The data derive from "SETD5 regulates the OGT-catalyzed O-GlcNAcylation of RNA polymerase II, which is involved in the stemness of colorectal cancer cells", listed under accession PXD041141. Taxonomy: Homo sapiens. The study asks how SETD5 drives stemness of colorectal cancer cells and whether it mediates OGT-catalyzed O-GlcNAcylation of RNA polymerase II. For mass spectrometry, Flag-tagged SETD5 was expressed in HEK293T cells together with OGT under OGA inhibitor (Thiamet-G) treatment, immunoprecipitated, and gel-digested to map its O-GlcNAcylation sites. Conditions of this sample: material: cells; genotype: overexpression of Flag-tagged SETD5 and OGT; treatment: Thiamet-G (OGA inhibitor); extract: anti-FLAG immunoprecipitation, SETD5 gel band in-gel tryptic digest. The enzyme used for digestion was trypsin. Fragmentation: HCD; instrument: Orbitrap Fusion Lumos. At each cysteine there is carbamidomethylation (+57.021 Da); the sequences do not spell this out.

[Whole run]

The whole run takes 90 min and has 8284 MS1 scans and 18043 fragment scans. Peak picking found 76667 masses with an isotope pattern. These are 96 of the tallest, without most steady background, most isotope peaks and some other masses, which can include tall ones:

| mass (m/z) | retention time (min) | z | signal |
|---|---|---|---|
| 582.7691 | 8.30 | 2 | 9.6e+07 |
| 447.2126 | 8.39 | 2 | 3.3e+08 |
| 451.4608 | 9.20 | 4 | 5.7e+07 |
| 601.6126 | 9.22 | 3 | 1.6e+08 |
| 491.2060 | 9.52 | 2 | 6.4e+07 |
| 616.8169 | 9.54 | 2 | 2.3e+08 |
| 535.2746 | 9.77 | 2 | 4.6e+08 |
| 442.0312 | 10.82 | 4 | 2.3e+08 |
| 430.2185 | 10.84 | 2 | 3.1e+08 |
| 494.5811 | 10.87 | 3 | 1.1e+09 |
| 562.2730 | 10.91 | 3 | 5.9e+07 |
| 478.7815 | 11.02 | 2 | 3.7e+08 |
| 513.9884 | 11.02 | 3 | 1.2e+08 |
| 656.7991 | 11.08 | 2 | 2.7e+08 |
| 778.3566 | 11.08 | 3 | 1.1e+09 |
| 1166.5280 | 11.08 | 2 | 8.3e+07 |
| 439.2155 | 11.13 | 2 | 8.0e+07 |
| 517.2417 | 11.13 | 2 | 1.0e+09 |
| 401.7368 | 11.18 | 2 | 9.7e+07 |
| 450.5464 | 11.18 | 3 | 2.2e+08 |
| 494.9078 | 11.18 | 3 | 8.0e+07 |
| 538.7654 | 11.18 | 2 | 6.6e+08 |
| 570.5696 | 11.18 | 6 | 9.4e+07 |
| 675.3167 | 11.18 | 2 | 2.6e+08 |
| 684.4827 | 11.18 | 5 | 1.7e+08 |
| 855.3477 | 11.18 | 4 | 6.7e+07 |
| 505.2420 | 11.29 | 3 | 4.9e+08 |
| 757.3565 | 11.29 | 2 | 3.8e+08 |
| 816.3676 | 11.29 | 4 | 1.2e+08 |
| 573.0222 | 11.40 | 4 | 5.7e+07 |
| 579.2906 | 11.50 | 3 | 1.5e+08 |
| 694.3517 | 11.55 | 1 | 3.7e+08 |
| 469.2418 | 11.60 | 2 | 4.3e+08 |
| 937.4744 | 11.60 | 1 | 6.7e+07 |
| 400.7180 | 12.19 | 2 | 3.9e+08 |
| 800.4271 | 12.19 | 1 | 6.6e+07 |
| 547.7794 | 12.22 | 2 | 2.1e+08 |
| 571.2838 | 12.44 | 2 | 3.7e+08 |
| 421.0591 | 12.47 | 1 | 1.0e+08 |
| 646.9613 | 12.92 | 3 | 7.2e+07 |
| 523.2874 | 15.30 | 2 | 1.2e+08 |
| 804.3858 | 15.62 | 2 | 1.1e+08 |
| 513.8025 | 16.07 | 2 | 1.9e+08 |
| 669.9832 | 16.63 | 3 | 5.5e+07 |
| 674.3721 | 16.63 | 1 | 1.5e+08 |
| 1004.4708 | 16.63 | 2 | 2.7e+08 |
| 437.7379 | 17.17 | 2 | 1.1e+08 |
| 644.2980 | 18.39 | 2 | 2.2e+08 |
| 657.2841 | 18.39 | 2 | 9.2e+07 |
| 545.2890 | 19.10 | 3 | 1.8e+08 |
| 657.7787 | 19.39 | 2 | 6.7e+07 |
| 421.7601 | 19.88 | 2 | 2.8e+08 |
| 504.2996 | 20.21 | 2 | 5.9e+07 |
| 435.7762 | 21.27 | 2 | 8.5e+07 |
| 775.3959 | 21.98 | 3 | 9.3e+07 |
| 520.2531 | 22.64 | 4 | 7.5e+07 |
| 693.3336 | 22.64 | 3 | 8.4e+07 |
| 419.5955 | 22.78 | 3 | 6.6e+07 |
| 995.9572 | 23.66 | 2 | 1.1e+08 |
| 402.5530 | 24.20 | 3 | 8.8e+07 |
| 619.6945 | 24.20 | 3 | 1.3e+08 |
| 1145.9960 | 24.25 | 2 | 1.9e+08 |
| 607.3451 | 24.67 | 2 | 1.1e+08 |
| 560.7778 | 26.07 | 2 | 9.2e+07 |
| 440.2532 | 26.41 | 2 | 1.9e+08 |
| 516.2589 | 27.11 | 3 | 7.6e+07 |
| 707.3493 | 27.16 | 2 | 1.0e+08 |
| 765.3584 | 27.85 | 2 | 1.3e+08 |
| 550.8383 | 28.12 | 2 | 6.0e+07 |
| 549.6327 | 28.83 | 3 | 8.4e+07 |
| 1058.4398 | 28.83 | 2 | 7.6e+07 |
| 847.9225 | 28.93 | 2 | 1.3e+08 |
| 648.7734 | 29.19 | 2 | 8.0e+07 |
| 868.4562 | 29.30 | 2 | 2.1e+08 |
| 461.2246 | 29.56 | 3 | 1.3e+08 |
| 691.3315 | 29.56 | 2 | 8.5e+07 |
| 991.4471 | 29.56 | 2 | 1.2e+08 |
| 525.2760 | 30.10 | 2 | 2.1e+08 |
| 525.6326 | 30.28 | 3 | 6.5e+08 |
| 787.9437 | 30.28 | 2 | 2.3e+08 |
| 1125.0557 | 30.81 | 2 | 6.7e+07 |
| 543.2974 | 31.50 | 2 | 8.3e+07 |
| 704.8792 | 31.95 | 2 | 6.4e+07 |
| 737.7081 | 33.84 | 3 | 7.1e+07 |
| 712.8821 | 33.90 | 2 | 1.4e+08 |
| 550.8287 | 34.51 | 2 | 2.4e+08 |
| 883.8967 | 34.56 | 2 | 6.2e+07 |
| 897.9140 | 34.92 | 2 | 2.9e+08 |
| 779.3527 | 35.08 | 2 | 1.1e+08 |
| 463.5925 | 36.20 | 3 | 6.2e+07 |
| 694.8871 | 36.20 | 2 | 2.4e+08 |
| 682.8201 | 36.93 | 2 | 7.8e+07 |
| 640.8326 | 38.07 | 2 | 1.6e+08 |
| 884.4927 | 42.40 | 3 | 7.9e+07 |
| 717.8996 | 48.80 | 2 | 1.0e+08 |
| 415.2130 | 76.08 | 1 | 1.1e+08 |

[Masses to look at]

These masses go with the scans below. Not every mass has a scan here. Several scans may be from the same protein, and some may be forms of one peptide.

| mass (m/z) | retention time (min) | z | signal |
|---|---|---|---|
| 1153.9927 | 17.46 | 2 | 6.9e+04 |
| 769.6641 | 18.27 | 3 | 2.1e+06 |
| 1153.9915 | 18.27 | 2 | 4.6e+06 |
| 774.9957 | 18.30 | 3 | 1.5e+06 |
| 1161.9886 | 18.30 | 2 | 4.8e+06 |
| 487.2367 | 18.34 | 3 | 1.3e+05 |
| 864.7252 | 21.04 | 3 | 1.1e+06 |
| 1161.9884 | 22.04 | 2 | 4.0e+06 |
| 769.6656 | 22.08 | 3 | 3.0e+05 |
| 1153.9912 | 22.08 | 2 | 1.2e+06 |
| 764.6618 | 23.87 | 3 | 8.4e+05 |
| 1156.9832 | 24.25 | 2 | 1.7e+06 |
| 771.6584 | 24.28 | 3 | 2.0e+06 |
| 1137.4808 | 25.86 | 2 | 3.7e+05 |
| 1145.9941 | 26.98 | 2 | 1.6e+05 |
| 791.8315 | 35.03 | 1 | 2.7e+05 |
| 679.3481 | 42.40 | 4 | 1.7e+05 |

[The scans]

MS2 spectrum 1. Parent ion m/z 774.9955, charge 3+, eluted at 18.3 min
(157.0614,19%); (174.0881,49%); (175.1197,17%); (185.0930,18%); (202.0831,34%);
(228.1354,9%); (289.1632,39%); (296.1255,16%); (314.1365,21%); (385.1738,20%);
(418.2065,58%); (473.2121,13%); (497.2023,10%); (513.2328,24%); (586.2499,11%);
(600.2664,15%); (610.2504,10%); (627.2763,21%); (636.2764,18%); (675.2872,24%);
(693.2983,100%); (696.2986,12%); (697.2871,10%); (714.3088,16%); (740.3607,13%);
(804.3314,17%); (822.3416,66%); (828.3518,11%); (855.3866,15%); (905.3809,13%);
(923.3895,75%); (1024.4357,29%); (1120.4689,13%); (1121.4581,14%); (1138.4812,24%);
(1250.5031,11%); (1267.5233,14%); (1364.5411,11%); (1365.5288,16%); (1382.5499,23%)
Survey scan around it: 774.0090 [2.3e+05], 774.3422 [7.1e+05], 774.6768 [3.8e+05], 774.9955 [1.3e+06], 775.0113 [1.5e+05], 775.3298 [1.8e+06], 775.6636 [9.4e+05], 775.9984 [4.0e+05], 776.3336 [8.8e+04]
Putative peptide: NSPSEAQNLDENTTEGW(diox)ENR
Reliability: 90%
From: Histone-lysine N-methyltransferase SETD5 (SETD5, Q9C0A6)
Marked peaks: 174.0881 (a2), 175.1197 (y1), 185.0930 (internal SP), 202.0831 (b2), 228.1354 (internal NL), 289.1632 (y2), 296.1255 (internal PSE-H2O), 314.1365 (internal PSE), 385.1738 (internal PSEA), 418.2065 (y3), 497.2023 (b5-H2O), 513.2328 (internal PSEAQ), 586.2499 (b6), 627.2763 (internal PSEAQN), 636.2764 (y4), 675.2872 (y5-H2O), 693.2983 (y5), 696.2986 (b7-H2O), 697.2871 (b7-NH3), 714.3088 (b7), 804.3314 (y6-H2O), 822.3416 (y6), 828.3518 (b8), 905.3809 (y7-H2O), 923.3895 (y7), 1024.4357 (y8), 1120.4689 (y9-H2O), 1121.4581 (y9-NH3), 1138.4812 (y9), 1250.5031 (y10-NH3), 1267.5233 (y10), 1364.5411 (y11-H2O), 1365.5288 (y11-NH3), 1382.5499 (y11)

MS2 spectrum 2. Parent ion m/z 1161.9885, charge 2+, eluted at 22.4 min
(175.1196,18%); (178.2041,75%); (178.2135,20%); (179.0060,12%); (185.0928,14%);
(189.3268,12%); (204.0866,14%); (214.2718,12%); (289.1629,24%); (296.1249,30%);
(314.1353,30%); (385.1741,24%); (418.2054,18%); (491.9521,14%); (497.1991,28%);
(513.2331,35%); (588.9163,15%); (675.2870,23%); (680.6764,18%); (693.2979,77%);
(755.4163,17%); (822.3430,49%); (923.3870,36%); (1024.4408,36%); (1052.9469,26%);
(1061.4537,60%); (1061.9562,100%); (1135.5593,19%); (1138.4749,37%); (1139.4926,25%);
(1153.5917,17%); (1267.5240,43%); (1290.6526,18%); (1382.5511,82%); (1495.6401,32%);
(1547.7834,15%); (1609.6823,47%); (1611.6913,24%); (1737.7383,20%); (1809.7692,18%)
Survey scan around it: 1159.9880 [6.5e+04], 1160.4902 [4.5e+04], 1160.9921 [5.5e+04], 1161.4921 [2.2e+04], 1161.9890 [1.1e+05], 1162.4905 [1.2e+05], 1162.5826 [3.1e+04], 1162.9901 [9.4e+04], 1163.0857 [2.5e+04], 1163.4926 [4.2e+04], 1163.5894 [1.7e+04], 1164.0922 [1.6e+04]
The same neutral mass as scan 1, at another charge, but 4 min later. The peaks in common include scan 1's y3, y5, y6, y7, y8, y9, y10 and y11.
Putative peptide: NSPSEAQNLDENTTEGW(diox)ENR
Reliability: 90%
From: Histone-lysine N-methyltransferase SETD5 (SETD5, Q9C0A6)
Marked peaks: 175.1196 (y1), 185.0928 (internal SP), 289.1629 (y2), 296.1249 (internal PSE-H2O), 314.1353 (internal PSE), 385.1741 (internal PSEA), 418.2054 (y3), 497.1991 (b5-H2O), 513.2331 (internal PSEAQ), 675.2870 (y5-H2O), 693.2979 (y5), 822.3430 (y6), 923.3870 (y7), 1024.4408 (y8), 1052.9469 (y18-NH3++), 1061.4537 (y18++), 1061.9562 (y18++ isotope), 1138.4749 (y9), 1267.5240 (y10), 1382.5511 (y11), 1495.6401 (y12), 1609.6823 (y13), 1737.7383 (y14)

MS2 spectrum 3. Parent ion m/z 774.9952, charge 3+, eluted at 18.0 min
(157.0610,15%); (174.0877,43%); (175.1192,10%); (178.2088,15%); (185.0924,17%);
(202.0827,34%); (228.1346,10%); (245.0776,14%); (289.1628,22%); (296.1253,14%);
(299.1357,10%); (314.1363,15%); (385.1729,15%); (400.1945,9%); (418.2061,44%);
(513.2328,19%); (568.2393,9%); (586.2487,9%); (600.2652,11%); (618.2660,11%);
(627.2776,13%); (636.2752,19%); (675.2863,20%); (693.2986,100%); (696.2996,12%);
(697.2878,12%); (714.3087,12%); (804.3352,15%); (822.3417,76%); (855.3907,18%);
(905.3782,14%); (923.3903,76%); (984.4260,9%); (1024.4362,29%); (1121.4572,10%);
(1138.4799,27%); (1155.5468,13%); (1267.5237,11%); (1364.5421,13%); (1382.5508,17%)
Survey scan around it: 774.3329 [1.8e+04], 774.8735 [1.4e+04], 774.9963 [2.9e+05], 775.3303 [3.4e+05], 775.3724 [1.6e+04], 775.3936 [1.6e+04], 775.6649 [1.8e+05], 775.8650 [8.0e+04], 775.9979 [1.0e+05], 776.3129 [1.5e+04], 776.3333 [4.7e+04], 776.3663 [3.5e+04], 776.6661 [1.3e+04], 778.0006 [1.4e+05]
Same precursor as scan 1 and at about the same time. Recurring here: that scan's y4, y5, y6, y7, y8, y9, y10 and y11.
Putative peptide: NSPSEAQNLDENTTEGW(diox)ENR
Reliability: 90%
From: Histone-lysine N-methyltransferase SETD5 (SETD5, Q9C0A6)
Marked peaks: 174.0877 (a2), 175.1192 (y1), 185.0924 (internal SP), 202.0827 (b2), 228.1346 (internal NL), 245.0776 (internal DE), 289.1628 (y2), 296.1253 (internal PSE-H2O), 299.1357 (b3), 314.1363 (internal PSE), 385.1729 (internal PSEA), 400.1945 (y3-H2O), 418.2061 (y3), 513.2328 (internal PSEAQ), 568.2393 (b6-H2O), 586.2487 (b6), 618.2660 (y4-H2O), 627.2776 (internal PSEAQN), 636.2752 (y4), 675.2863 (y5-H2O), 693.2986 (y5), 696.2996 (b7-H2O), 697.2878 (b7-NH3), 714.3087 (b7), 804.3352 (y6-H2O), 822.3417 (y6), 905.3782 (y7-H2O), 923.3903 (y7), 1024.4362 (y8), 1121.4572 (y9-NH3), 1138.4799 (y9), 1267.5237 (y10), 1364.5421 (y11-H2O), 1382.5508 (y11)

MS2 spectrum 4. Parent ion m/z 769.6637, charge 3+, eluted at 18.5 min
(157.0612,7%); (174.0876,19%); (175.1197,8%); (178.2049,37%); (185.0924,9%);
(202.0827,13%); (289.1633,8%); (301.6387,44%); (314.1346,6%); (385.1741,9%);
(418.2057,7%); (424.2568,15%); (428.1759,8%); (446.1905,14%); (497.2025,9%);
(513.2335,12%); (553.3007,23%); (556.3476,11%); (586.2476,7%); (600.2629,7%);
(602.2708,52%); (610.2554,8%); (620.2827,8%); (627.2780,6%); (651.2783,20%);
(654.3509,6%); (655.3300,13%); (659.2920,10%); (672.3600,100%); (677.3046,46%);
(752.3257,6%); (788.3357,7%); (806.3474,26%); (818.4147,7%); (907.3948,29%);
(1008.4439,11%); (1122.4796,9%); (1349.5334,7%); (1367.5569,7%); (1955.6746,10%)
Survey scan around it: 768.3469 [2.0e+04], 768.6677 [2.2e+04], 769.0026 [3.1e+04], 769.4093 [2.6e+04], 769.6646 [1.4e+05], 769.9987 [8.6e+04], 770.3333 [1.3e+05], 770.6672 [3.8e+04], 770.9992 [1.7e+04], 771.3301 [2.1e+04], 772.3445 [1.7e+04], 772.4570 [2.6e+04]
Relative to scan 2, this peptide measures about 15.99 Da lighter. Shared peaks include that scan's y1, y2 and y3. Shifted by that mass: that scan's y5 to 677.3046, y6 to 806.3474, y7 to 907.3948, y8 to 1008.4439, y9 to 1122.4796.
Putative peptide: NSPSEAQNLDENTTEGW(ox)ENR
Reliability: 90%
From: Histone-lysine N-methyltransferase SETD5 (SETD5, Q9C0A6)
Marked peaks: 174.0876 (a2), 175.1197 (y1), 185.0924 (internal SP), 202.0827 (b2), 289.1633 (y2), 301.6387 (y4-H2O++), 314.1346 (internal PSE), 385.1741 (internal PSEA), 418.2057 (y3), 446.1905 (internal ENTT), 497.2025 (b5-H2O), 513.2335 (internal PSEAQ), 586.2476 (b6), 602.2708 (y4-H2O), 620.2827 (y4), 627.2780 (internal PSEAQN), 659.2920 (y5-H2O), 677.3046 (y5), 788.3357 (y6-H2O), 806.3474 (y6), 907.3948 (y7), 1008.4439 (y8), 1122.4796 (y9), 1349.5334 (y11-NH3)

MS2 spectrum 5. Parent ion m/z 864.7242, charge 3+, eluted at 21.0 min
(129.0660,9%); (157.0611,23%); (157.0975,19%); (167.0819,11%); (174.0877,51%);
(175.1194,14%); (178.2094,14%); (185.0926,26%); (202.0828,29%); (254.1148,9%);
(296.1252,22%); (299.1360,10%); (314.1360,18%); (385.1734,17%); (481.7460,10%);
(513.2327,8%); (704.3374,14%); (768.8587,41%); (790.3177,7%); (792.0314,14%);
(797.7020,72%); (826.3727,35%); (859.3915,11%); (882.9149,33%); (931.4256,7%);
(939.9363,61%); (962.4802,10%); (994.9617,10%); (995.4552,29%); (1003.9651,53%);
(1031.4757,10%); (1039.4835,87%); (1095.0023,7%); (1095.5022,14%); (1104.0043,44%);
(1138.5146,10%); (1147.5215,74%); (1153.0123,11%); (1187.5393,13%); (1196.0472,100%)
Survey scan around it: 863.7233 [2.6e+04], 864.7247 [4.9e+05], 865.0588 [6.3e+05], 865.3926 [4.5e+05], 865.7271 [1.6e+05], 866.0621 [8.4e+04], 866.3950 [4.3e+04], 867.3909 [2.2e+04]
Compared with scan 1, this peptide measures about 269.19 Da heavier. Recurring here: that scan's b2 and y1. Shifted by that mass: scan 1's y5 to 962.4802 (y7 here).
Putative peptide: NSPSEAQNLDENTTEGW(diox)ENRIR
Reliability: 80%
From: Histone-lysine N-methyltransferase SETD5 (SETD5, Q9C0A6), if the peptide is right
Marked peaks: 157.0975 (internal SP-CO), 167.0819 (internal SP-H2O), 174.0877 (a2), 175.1194 (y1), 185.0926 (internal SP), 202.0828 (b2), 296.1252 (internal PSE-H2O), 299.1360 (b3), 314.1360 (internal PSE), 385.1734 (internal PSEA), 481.7460 (y7++), 513.2327 (internal PSEAQ), 704.3374 (y11++), 768.8587 (y12++), 797.7020 (y20+++), 826.3727 (y13++), 882.9149 (y14++), 931.4256 (y15-NH3++), 939.9363 (y15++), 962.4802 (y7), 994.9617 (y16-H2O++), 995.4552 (y16-NH3++), 1003.9651 (y16++), 1039.4835 (y17++), 1095.0023 (y18-H2O++), 1095.5022 (y18-NH3++), 1104.0043 (y18++), 1138.5146 (y19-H2O++), 1147.5215 (y19++), 1187.5393 (y20-NH3++), 1196.0472 (y20++)

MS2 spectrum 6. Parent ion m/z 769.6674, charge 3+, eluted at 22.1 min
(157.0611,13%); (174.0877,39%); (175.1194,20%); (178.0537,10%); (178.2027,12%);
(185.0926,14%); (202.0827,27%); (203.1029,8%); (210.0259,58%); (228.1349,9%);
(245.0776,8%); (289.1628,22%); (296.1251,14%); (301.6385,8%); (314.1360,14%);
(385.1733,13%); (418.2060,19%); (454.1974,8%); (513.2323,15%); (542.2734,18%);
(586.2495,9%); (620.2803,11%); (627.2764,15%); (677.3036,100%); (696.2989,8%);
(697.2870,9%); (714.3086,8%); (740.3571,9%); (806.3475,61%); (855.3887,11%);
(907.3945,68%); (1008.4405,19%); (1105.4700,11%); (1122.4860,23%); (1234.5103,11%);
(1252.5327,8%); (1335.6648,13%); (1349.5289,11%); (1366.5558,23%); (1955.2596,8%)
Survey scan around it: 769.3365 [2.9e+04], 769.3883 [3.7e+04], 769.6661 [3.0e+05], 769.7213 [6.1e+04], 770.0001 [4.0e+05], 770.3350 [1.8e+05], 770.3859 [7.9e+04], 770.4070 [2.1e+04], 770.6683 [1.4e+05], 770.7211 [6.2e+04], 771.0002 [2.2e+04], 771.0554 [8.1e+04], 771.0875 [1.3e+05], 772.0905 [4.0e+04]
Same precursor as scan 4, but 4 min later. Shared peaks include scan 4's y2, y3, y4, y5, y6, y7, y8 and y9.
Putative peptide: NSPSEAQNLDENTTEGW(ox)ENR
Reliability: 90%
From: Histone-lysine N-methyltransferase SETD5 (SETD5, Q9C0A6)
Marked peaks: 174.0877 (a2), 175.1194 (y1), 185.0926 (internal SP), 202.0827 (b2), 203.1029 (internal TT), 228.1349 (internal NL), 245.0776 (internal DE), 289.1628 (y2), 296.1251 (internal PSE-H2O), 301.6385 (y4-H2O++), 314.1360 (internal PSE), 385.1733 (internal PSEA), 418.2060 (y3), 454.1974 (y7++), 513.2323 (internal PSEAQ), 586.2495 (b6), 620.2803 (y4), 627.2764 (internal PSEAQN), 677.3036 (y5), 696.2989 (b7-H2O), 697.2870 (b7-NH3), 714.3086 (b7), 806.3475 (y6), 907.3945 (y7), 1008.4405 (y8), 1122.4860 (y9), 1234.5103 (y10-NH3), 1349.5289 (y11-NH3), 1366.5558 (y11)

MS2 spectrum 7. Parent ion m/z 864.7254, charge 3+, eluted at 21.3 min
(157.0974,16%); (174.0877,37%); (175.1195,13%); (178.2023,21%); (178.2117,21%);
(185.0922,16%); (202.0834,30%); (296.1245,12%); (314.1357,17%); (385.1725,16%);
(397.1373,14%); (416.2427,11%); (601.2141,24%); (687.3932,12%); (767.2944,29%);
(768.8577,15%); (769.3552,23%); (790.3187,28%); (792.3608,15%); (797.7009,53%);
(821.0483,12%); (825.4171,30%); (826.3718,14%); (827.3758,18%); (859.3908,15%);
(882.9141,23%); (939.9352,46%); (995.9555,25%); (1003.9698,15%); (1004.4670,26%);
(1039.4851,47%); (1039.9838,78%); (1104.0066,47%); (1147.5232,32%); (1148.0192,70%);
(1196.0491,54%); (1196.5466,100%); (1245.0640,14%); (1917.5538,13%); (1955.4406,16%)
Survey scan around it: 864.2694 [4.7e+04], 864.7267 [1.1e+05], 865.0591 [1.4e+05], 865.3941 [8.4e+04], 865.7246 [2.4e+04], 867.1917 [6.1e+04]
Against scan 1, this peptide measures about 269.19 Da heavier. The peaks in common include that scan's b2 and y1. Moved by the same mass: scan 1's y3 to 687.3932 (y5 here).
Putative peptide: NSPSEAQNLDENTTEGW(diox)ENRIR
Reliability: 80%
From: Histone-lysine N-methyltransferase SETD5 (SETD5, Q9C0A6), if the peptide is right
Marked peaks: 174.0877 (a2), 175.1195 (y1), 202.0834 (b2), 296.1245 (internal PSE-H2O), 314.1357 (internal PSE), 385.1725 (internal PSEA), 687.3932 (y5), 768.8577 (y12++), 769.3552 (y12++ isotope), 797.7009 (y20+++), 826.3718 (y13++), 882.9141 (y14++), 939.9352 (y15++), 1003.9698 (y16++), 1004.4670 (y16++ isotope), 1039.4851 (y17++), 1039.9838 (y17++ isotope), 1104.0066 (y18++), 1147.5232 (y19++), 1148.0192 (y19++ isotope), 1196.0491 (y20++), 1196.5466 (y20++ isotope)

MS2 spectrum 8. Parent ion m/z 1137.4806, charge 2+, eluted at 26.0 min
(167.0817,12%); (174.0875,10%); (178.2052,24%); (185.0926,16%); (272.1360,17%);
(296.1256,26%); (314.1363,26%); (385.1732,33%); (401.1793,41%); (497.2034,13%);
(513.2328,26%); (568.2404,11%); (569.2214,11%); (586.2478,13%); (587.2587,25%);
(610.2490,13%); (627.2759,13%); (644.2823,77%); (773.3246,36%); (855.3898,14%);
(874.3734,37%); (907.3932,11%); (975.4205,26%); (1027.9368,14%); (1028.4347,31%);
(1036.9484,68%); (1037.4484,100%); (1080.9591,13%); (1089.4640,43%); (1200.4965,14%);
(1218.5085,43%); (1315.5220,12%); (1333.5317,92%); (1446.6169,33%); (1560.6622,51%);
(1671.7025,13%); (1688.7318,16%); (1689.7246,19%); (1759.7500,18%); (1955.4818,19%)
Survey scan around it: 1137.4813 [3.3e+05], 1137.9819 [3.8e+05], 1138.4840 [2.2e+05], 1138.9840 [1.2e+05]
Compared with scan 4, the neutral mass is about 33.02 Da lighter. Recurring here: that scan's b6. Shifted by that mass: scan 4's y4 to 587.2587, y5 to 644.2823, y6 to 773.3246, y7 to 874.3734, y8 to 975.4205.
Putative peptide: NSPSEAQNLDENTTEGWEN(-nh3)R
Reliability: 70%
From: Histone-lysine N-methyltransferase SETD5 (SETD5, Q9C0A6), if the peptide is right
Marked peaks: 167.0817 (internal SP-H2O), 174.0875 (a2), 185.0926 (internal SP), 272.1360 (y2), 296.1256 (internal PSE-H2O), 314.1363 (internal PSE), 385.1732 (internal PSEA), 401.1793 (y3), 497.2034 (b5-H2O), 513.2328 (internal PSEAQ), 568.2404 (b6-H2O), 569.2214 (b6-NH3), 586.2478 (b6), 587.2587 (y4), 627.2759 (internal PSEAQN), 644.2823 (y5), 773.3246 (y6), 874.3734 (y7), 975.4205 (y8), 1027.9368 (y18-H2O++), 1028.4347 (y18-NH3++), 1036.9484 (y18++), 1037.4484 (y18++ isotope), 1089.4640 (y9), 1200.4965 (y10-H2O), 1218.5085 (y10), 1315.5220 (y11-H2O), 1333.5317 (y11), 1446.6169 (y12), 1560.6622 (y13), 1671.7025 (y14-NH3), 1688.7318 (y14), 1689.7246 (y14 isotope), 1759.7500 (y15)

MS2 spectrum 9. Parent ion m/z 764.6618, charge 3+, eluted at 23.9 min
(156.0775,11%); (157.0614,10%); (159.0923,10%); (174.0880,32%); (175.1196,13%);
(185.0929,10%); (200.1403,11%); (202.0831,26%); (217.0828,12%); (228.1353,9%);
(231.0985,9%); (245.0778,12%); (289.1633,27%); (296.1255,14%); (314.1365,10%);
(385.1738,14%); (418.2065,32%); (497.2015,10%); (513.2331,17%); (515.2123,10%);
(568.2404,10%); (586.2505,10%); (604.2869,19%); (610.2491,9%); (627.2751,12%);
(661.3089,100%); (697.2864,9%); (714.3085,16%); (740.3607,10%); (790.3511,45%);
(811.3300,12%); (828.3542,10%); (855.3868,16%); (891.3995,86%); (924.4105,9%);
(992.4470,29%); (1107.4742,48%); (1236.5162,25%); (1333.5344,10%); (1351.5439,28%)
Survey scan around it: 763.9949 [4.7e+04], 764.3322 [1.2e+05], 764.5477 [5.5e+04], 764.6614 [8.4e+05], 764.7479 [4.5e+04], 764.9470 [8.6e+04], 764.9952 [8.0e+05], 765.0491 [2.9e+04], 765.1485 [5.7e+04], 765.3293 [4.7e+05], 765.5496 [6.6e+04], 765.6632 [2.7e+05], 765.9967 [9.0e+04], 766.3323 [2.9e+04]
Compared with scan 4, this peptide measures about 15.01 Da lighter. Recurring here: that scan's b2, b6, y1, y2 and y3. Shifted by that mass: that scan's y9 to 1107.4742.
Putative peptide: NSPSEAQNLDEN(deam)TTEGWENR
Reliability: 99%
From: Histone-lysine N-methyltransferase SETD5 (SETD5, Q9C0A6)
Marked peaks: 159.0923 (imm(W)), 174.0880 (a2), 175.1196 (y1), 185.0929 (internal SP), 200.1403 (internal NL-CO), 202.0831 (b2), 217.0828 (internal SE), 228.1353 (internal NL), 231.0985 (internal TE), 245.0778 (internal DE), 289.1633 (y2), 296.1255 (internal PSE-H2O), 314.1365 (internal PSE), 385.1738 (internal PSEA), 418.2065 (y3), 497.2015 (b5-H2O), 513.2331 (internal PSEAQ), 515.2123 (b5), 568.2404 (b6-H2O), 586.2505 (b6), 604.2869 (y4), 610.2491 (y10-NH3++), 627.2751 (internal PSEAQN), 661.3089 (y5), 697.2864 (b7-NH3), 714.3085 (b7), 790.3511 (y6), 811.3300 (b8-NH3), 828.3542 (b8), 891.3995 (y7), 924.4105 (b9-NH3), 992.4470 (y8), 1107.4742 (y9), 1236.5162 (y10), 1333.5344 (y11-H2O), 1351.5439 (y11)

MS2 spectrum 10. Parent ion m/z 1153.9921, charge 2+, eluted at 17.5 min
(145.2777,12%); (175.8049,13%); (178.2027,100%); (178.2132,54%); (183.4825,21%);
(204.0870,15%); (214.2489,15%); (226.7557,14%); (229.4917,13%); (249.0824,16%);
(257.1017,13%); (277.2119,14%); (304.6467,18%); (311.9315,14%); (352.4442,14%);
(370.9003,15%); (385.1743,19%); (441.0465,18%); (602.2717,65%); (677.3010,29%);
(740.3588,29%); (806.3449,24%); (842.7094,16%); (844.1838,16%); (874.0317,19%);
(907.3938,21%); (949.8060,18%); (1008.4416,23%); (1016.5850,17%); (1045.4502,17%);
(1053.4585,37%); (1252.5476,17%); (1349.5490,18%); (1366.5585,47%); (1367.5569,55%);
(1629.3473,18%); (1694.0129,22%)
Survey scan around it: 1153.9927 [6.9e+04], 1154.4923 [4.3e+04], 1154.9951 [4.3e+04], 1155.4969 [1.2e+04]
Putative peptide: NSPSEAQNLDENTTEGW(ox)ENR
Reliability: 35%
From: Histone-lysine N-methyltransferase SETD5 (SETD5, Q9C0A6), if the peptide is right
Marked peaks: 385.1743 (internal PSEA), 602.2717 (y4-H2O), 677.3010 (y5), 806.3449 (y6), 907.3938 (y7), 1008.4416 (y8), 1053.4585 (y18++), 1366.5585 (y11), 1367.5569 (y11 isotope)

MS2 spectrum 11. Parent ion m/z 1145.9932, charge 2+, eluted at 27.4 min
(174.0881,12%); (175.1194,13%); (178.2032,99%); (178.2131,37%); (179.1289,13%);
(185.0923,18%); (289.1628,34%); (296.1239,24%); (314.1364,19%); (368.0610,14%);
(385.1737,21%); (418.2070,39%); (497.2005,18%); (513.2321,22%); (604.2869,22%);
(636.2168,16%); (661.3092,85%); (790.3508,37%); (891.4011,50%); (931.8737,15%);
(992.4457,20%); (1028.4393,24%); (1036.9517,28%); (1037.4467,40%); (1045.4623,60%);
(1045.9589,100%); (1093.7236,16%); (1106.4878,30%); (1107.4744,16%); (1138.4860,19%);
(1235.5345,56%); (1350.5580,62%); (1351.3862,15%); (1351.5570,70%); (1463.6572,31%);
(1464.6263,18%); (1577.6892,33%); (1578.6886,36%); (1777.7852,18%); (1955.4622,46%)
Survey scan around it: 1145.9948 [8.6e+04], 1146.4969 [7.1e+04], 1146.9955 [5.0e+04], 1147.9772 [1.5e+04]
Compared with scan 9, the neutral mass is about 0.99 Da lighter. Shared peaks include scan 9's y1, y2, y3, y4, y5, y6, y7 and y8. Shifted by that mass: that scan's y9 to 1106.4878, y10 to 1235.5345, y11 to 1350.5580.
Putative peptide: NSPSEAQNLDENTTEGWENR
Reliability: 99%
From: Histone-lysine N-methyltransferase SETD5 (SETD5, Q9C0A6)
Marked peaks: 174.0881 (a2), 175.1194 (y1), 185.0923 (internal SP), 289.1628 (y2), 296.1239 (internal PSE-H2O), 314.1364 (internal PSE), 385.1737 (internal PSEA), 418.2070 (y3), 497.2005 (b5-H2O), 513.2321 (internal PSEAQ), 604.2869 (y4), 661.3092 (y5), 790.3508 (y6), 891.4011 (y7), 992.4457 (y8), 1036.9517 (y18-NH3++), 1037.4467 (y18-NH3++ isotope), 1045.4623 (y18++), 1045.9589 (y18++ isotope), 1106.4878 (y9), 1235.5345 (y10), 1350.5580 (y11), 1351.5570 (y11 isotope), 1463.6572 (y12), 1577.6892 (y13), 1578.6886 (y13 isotope)

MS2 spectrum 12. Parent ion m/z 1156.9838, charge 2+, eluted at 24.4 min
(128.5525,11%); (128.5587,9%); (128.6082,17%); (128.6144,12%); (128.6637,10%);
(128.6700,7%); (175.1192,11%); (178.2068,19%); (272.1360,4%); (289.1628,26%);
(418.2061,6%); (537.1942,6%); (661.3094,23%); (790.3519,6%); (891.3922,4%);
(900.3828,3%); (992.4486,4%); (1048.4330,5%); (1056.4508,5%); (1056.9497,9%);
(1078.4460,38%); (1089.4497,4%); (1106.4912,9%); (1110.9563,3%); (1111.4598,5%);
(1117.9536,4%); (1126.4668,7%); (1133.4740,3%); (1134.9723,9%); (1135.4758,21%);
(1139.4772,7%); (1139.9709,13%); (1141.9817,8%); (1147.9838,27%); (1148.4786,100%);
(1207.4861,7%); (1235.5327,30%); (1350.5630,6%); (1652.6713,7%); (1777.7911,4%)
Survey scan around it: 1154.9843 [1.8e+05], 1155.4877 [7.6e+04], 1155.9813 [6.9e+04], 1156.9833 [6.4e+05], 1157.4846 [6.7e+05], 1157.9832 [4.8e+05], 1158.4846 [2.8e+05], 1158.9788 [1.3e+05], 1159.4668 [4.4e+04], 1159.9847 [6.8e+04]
Against scan 11, the neutral mass is about 21.98 Da heavier. The peaks in common include scan 11's y3, y5, y6, y7, y8, y9, y10 and y11. Moved by the same mass, divided by the ion's charge: that scan's y18++ to 1056.4508.
Putative peptide: NSPSEAQNLDENTTEGWENR, carrying a sodium ion in place of a proton (+21.982 Da) at an undetermined site
Reliability: 90%
From: Histone-lysine N-methyltransferase SETD5 (SETD5, Q9C0A6)
Marked peaks: 175.1192 (y1), 272.1360 (y2-NH3), 289.1628 (y2), 418.2061 (y3), 537.1942 (b5), 661.3094 (y5), 790.3519 (y6), 891.3922 (y7), 992.4486 (y8), 1056.4508 (y18++), 1056.9497 (y18++ isotope), 1078.4460 (b10), 1106.4912 (y9), 1147.9838 (prec-H2O++), 1148.4786 (prec-NH3++), 1207.4861 (b11), 1235.5327 (y10), 1350.5630 (y11), 1652.6713 (b15)

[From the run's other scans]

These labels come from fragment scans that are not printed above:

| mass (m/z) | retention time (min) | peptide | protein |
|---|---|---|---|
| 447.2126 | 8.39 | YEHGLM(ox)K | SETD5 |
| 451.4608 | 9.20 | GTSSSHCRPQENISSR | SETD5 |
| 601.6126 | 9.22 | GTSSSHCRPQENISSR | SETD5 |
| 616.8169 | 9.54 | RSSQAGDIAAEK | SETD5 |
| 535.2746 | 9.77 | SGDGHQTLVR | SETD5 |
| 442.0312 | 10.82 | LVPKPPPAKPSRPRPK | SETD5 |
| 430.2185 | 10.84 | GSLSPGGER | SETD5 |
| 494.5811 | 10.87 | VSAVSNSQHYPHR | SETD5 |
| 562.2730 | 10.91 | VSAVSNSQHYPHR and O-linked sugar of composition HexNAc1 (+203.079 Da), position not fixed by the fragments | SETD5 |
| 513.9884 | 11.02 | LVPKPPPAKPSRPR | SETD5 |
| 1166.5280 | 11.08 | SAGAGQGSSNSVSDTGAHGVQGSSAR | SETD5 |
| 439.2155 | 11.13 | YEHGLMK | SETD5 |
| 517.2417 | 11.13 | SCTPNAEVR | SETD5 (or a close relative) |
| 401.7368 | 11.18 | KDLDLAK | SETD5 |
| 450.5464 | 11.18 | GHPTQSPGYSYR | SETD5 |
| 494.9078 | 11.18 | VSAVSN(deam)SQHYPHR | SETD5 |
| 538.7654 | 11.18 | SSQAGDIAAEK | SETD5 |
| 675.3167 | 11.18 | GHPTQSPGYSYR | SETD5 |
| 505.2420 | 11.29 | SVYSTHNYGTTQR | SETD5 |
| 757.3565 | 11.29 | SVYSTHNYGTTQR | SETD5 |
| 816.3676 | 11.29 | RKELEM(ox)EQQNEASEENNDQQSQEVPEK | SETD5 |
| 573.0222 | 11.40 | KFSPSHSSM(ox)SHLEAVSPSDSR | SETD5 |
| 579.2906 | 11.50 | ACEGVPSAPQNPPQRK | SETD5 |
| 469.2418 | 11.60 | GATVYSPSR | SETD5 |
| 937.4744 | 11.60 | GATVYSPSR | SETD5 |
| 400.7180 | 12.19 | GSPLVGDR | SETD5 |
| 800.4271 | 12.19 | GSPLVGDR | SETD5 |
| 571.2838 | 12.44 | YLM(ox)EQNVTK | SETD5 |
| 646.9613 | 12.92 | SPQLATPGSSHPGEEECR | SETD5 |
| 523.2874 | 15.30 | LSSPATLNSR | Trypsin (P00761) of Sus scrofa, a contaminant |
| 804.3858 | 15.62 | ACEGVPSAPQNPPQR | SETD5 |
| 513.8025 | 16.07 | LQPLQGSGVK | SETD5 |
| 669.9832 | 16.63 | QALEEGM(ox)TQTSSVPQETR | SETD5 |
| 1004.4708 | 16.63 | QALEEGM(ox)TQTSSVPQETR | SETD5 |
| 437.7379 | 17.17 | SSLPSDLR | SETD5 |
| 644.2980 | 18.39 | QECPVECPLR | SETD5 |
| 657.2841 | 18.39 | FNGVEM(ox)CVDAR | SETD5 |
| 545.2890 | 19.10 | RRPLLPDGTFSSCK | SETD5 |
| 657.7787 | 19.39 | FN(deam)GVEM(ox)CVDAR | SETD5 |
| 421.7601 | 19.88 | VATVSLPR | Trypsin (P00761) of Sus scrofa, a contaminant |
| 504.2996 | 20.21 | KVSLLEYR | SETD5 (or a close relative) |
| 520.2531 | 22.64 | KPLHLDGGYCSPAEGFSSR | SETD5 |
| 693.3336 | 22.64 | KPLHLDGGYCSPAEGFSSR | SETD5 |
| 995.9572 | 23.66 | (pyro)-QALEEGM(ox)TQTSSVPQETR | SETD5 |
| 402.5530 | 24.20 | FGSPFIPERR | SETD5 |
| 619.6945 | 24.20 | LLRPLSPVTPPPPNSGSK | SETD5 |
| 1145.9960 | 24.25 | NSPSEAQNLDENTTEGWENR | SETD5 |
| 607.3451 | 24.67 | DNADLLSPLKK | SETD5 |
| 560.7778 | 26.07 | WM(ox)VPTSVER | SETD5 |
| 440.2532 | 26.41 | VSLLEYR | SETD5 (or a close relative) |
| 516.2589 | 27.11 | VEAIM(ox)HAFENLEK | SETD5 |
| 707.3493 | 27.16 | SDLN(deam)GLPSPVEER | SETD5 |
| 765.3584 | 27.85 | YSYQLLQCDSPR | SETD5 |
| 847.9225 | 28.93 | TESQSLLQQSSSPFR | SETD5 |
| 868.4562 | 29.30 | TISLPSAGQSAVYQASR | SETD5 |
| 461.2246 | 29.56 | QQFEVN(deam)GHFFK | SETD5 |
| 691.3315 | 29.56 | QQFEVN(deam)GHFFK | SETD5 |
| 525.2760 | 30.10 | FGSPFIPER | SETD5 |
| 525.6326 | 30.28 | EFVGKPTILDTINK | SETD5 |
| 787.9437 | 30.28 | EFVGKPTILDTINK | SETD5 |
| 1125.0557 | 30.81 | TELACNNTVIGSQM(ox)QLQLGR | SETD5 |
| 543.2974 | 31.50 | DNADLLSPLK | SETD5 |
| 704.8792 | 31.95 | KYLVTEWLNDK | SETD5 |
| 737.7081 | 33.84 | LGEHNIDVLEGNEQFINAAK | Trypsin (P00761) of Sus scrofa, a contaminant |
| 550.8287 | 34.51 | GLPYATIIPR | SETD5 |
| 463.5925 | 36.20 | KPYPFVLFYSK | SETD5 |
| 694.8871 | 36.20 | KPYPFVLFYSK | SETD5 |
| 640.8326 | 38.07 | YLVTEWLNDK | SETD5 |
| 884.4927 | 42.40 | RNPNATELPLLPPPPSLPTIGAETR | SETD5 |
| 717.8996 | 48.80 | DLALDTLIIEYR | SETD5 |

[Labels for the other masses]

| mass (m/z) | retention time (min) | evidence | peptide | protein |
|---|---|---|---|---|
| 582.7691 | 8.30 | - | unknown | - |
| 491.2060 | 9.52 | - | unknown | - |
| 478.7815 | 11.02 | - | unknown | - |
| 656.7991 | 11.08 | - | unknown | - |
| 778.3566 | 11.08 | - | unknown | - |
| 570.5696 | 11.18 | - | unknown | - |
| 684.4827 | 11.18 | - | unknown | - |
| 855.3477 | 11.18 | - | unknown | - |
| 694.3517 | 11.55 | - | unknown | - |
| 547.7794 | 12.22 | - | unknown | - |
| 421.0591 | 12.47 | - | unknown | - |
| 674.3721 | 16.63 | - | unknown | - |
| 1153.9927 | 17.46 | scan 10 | NSPSEAQNLDENTTEGW(ox)ENR (only a guess) | SETD5, if the peptide is right |
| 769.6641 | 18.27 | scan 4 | NSPSEAQNLDENTTEGW(ox)ENR | SETD5 |
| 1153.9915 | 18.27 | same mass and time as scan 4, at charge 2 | NSPSEAQNLDENTTEGW(ox)ENR | SETD5 |
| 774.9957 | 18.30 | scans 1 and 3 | NSPSEAQNLDENTTEGW(diox)ENR | SETD5 |
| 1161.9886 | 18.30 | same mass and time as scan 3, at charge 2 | NSPSEAQNLDENTTEGW(diox)ENR | SETD5 |
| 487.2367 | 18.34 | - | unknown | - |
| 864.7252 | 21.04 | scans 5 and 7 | NSPSEAQNLDENTTEGW(diox)ENRIR (uncertain) | SETD5, if the peptide is right |
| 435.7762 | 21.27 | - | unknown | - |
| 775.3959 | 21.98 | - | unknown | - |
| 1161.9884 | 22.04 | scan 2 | NSPSEAQNLDENTTEGW(diox)ENR | SETD5 |
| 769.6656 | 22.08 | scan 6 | NSPSEAQNLDENTTEGW(ox)ENR | SETD5 |
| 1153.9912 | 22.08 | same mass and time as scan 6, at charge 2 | NSPSEAQNLDENTTEGW(ox)ENR | SETD5 |
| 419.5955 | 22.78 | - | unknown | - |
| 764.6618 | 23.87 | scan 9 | NSPSEAQNLDEN(deam)TTEGWENR | SETD5 |
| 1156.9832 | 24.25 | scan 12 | NSPSEAQNLDENTTEGWENR and a sodium ion in place of a proton (+21.982 Da), position not fixed by the fragments | SETD5 |
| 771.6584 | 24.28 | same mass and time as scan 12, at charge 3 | NSPSEAQNLDENTTEGWENR with a sodium ion in place of a proton (+21.982 Da) (unlocalised) | SETD5 |
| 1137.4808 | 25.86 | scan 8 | NSPSEAQNLDENTTEGWEN(-nh3)R (uncertain) | SETD5, if the peptide is right |
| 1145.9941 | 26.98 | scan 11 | NSPSEAQNLDENTTEGWENR | SETD5 |
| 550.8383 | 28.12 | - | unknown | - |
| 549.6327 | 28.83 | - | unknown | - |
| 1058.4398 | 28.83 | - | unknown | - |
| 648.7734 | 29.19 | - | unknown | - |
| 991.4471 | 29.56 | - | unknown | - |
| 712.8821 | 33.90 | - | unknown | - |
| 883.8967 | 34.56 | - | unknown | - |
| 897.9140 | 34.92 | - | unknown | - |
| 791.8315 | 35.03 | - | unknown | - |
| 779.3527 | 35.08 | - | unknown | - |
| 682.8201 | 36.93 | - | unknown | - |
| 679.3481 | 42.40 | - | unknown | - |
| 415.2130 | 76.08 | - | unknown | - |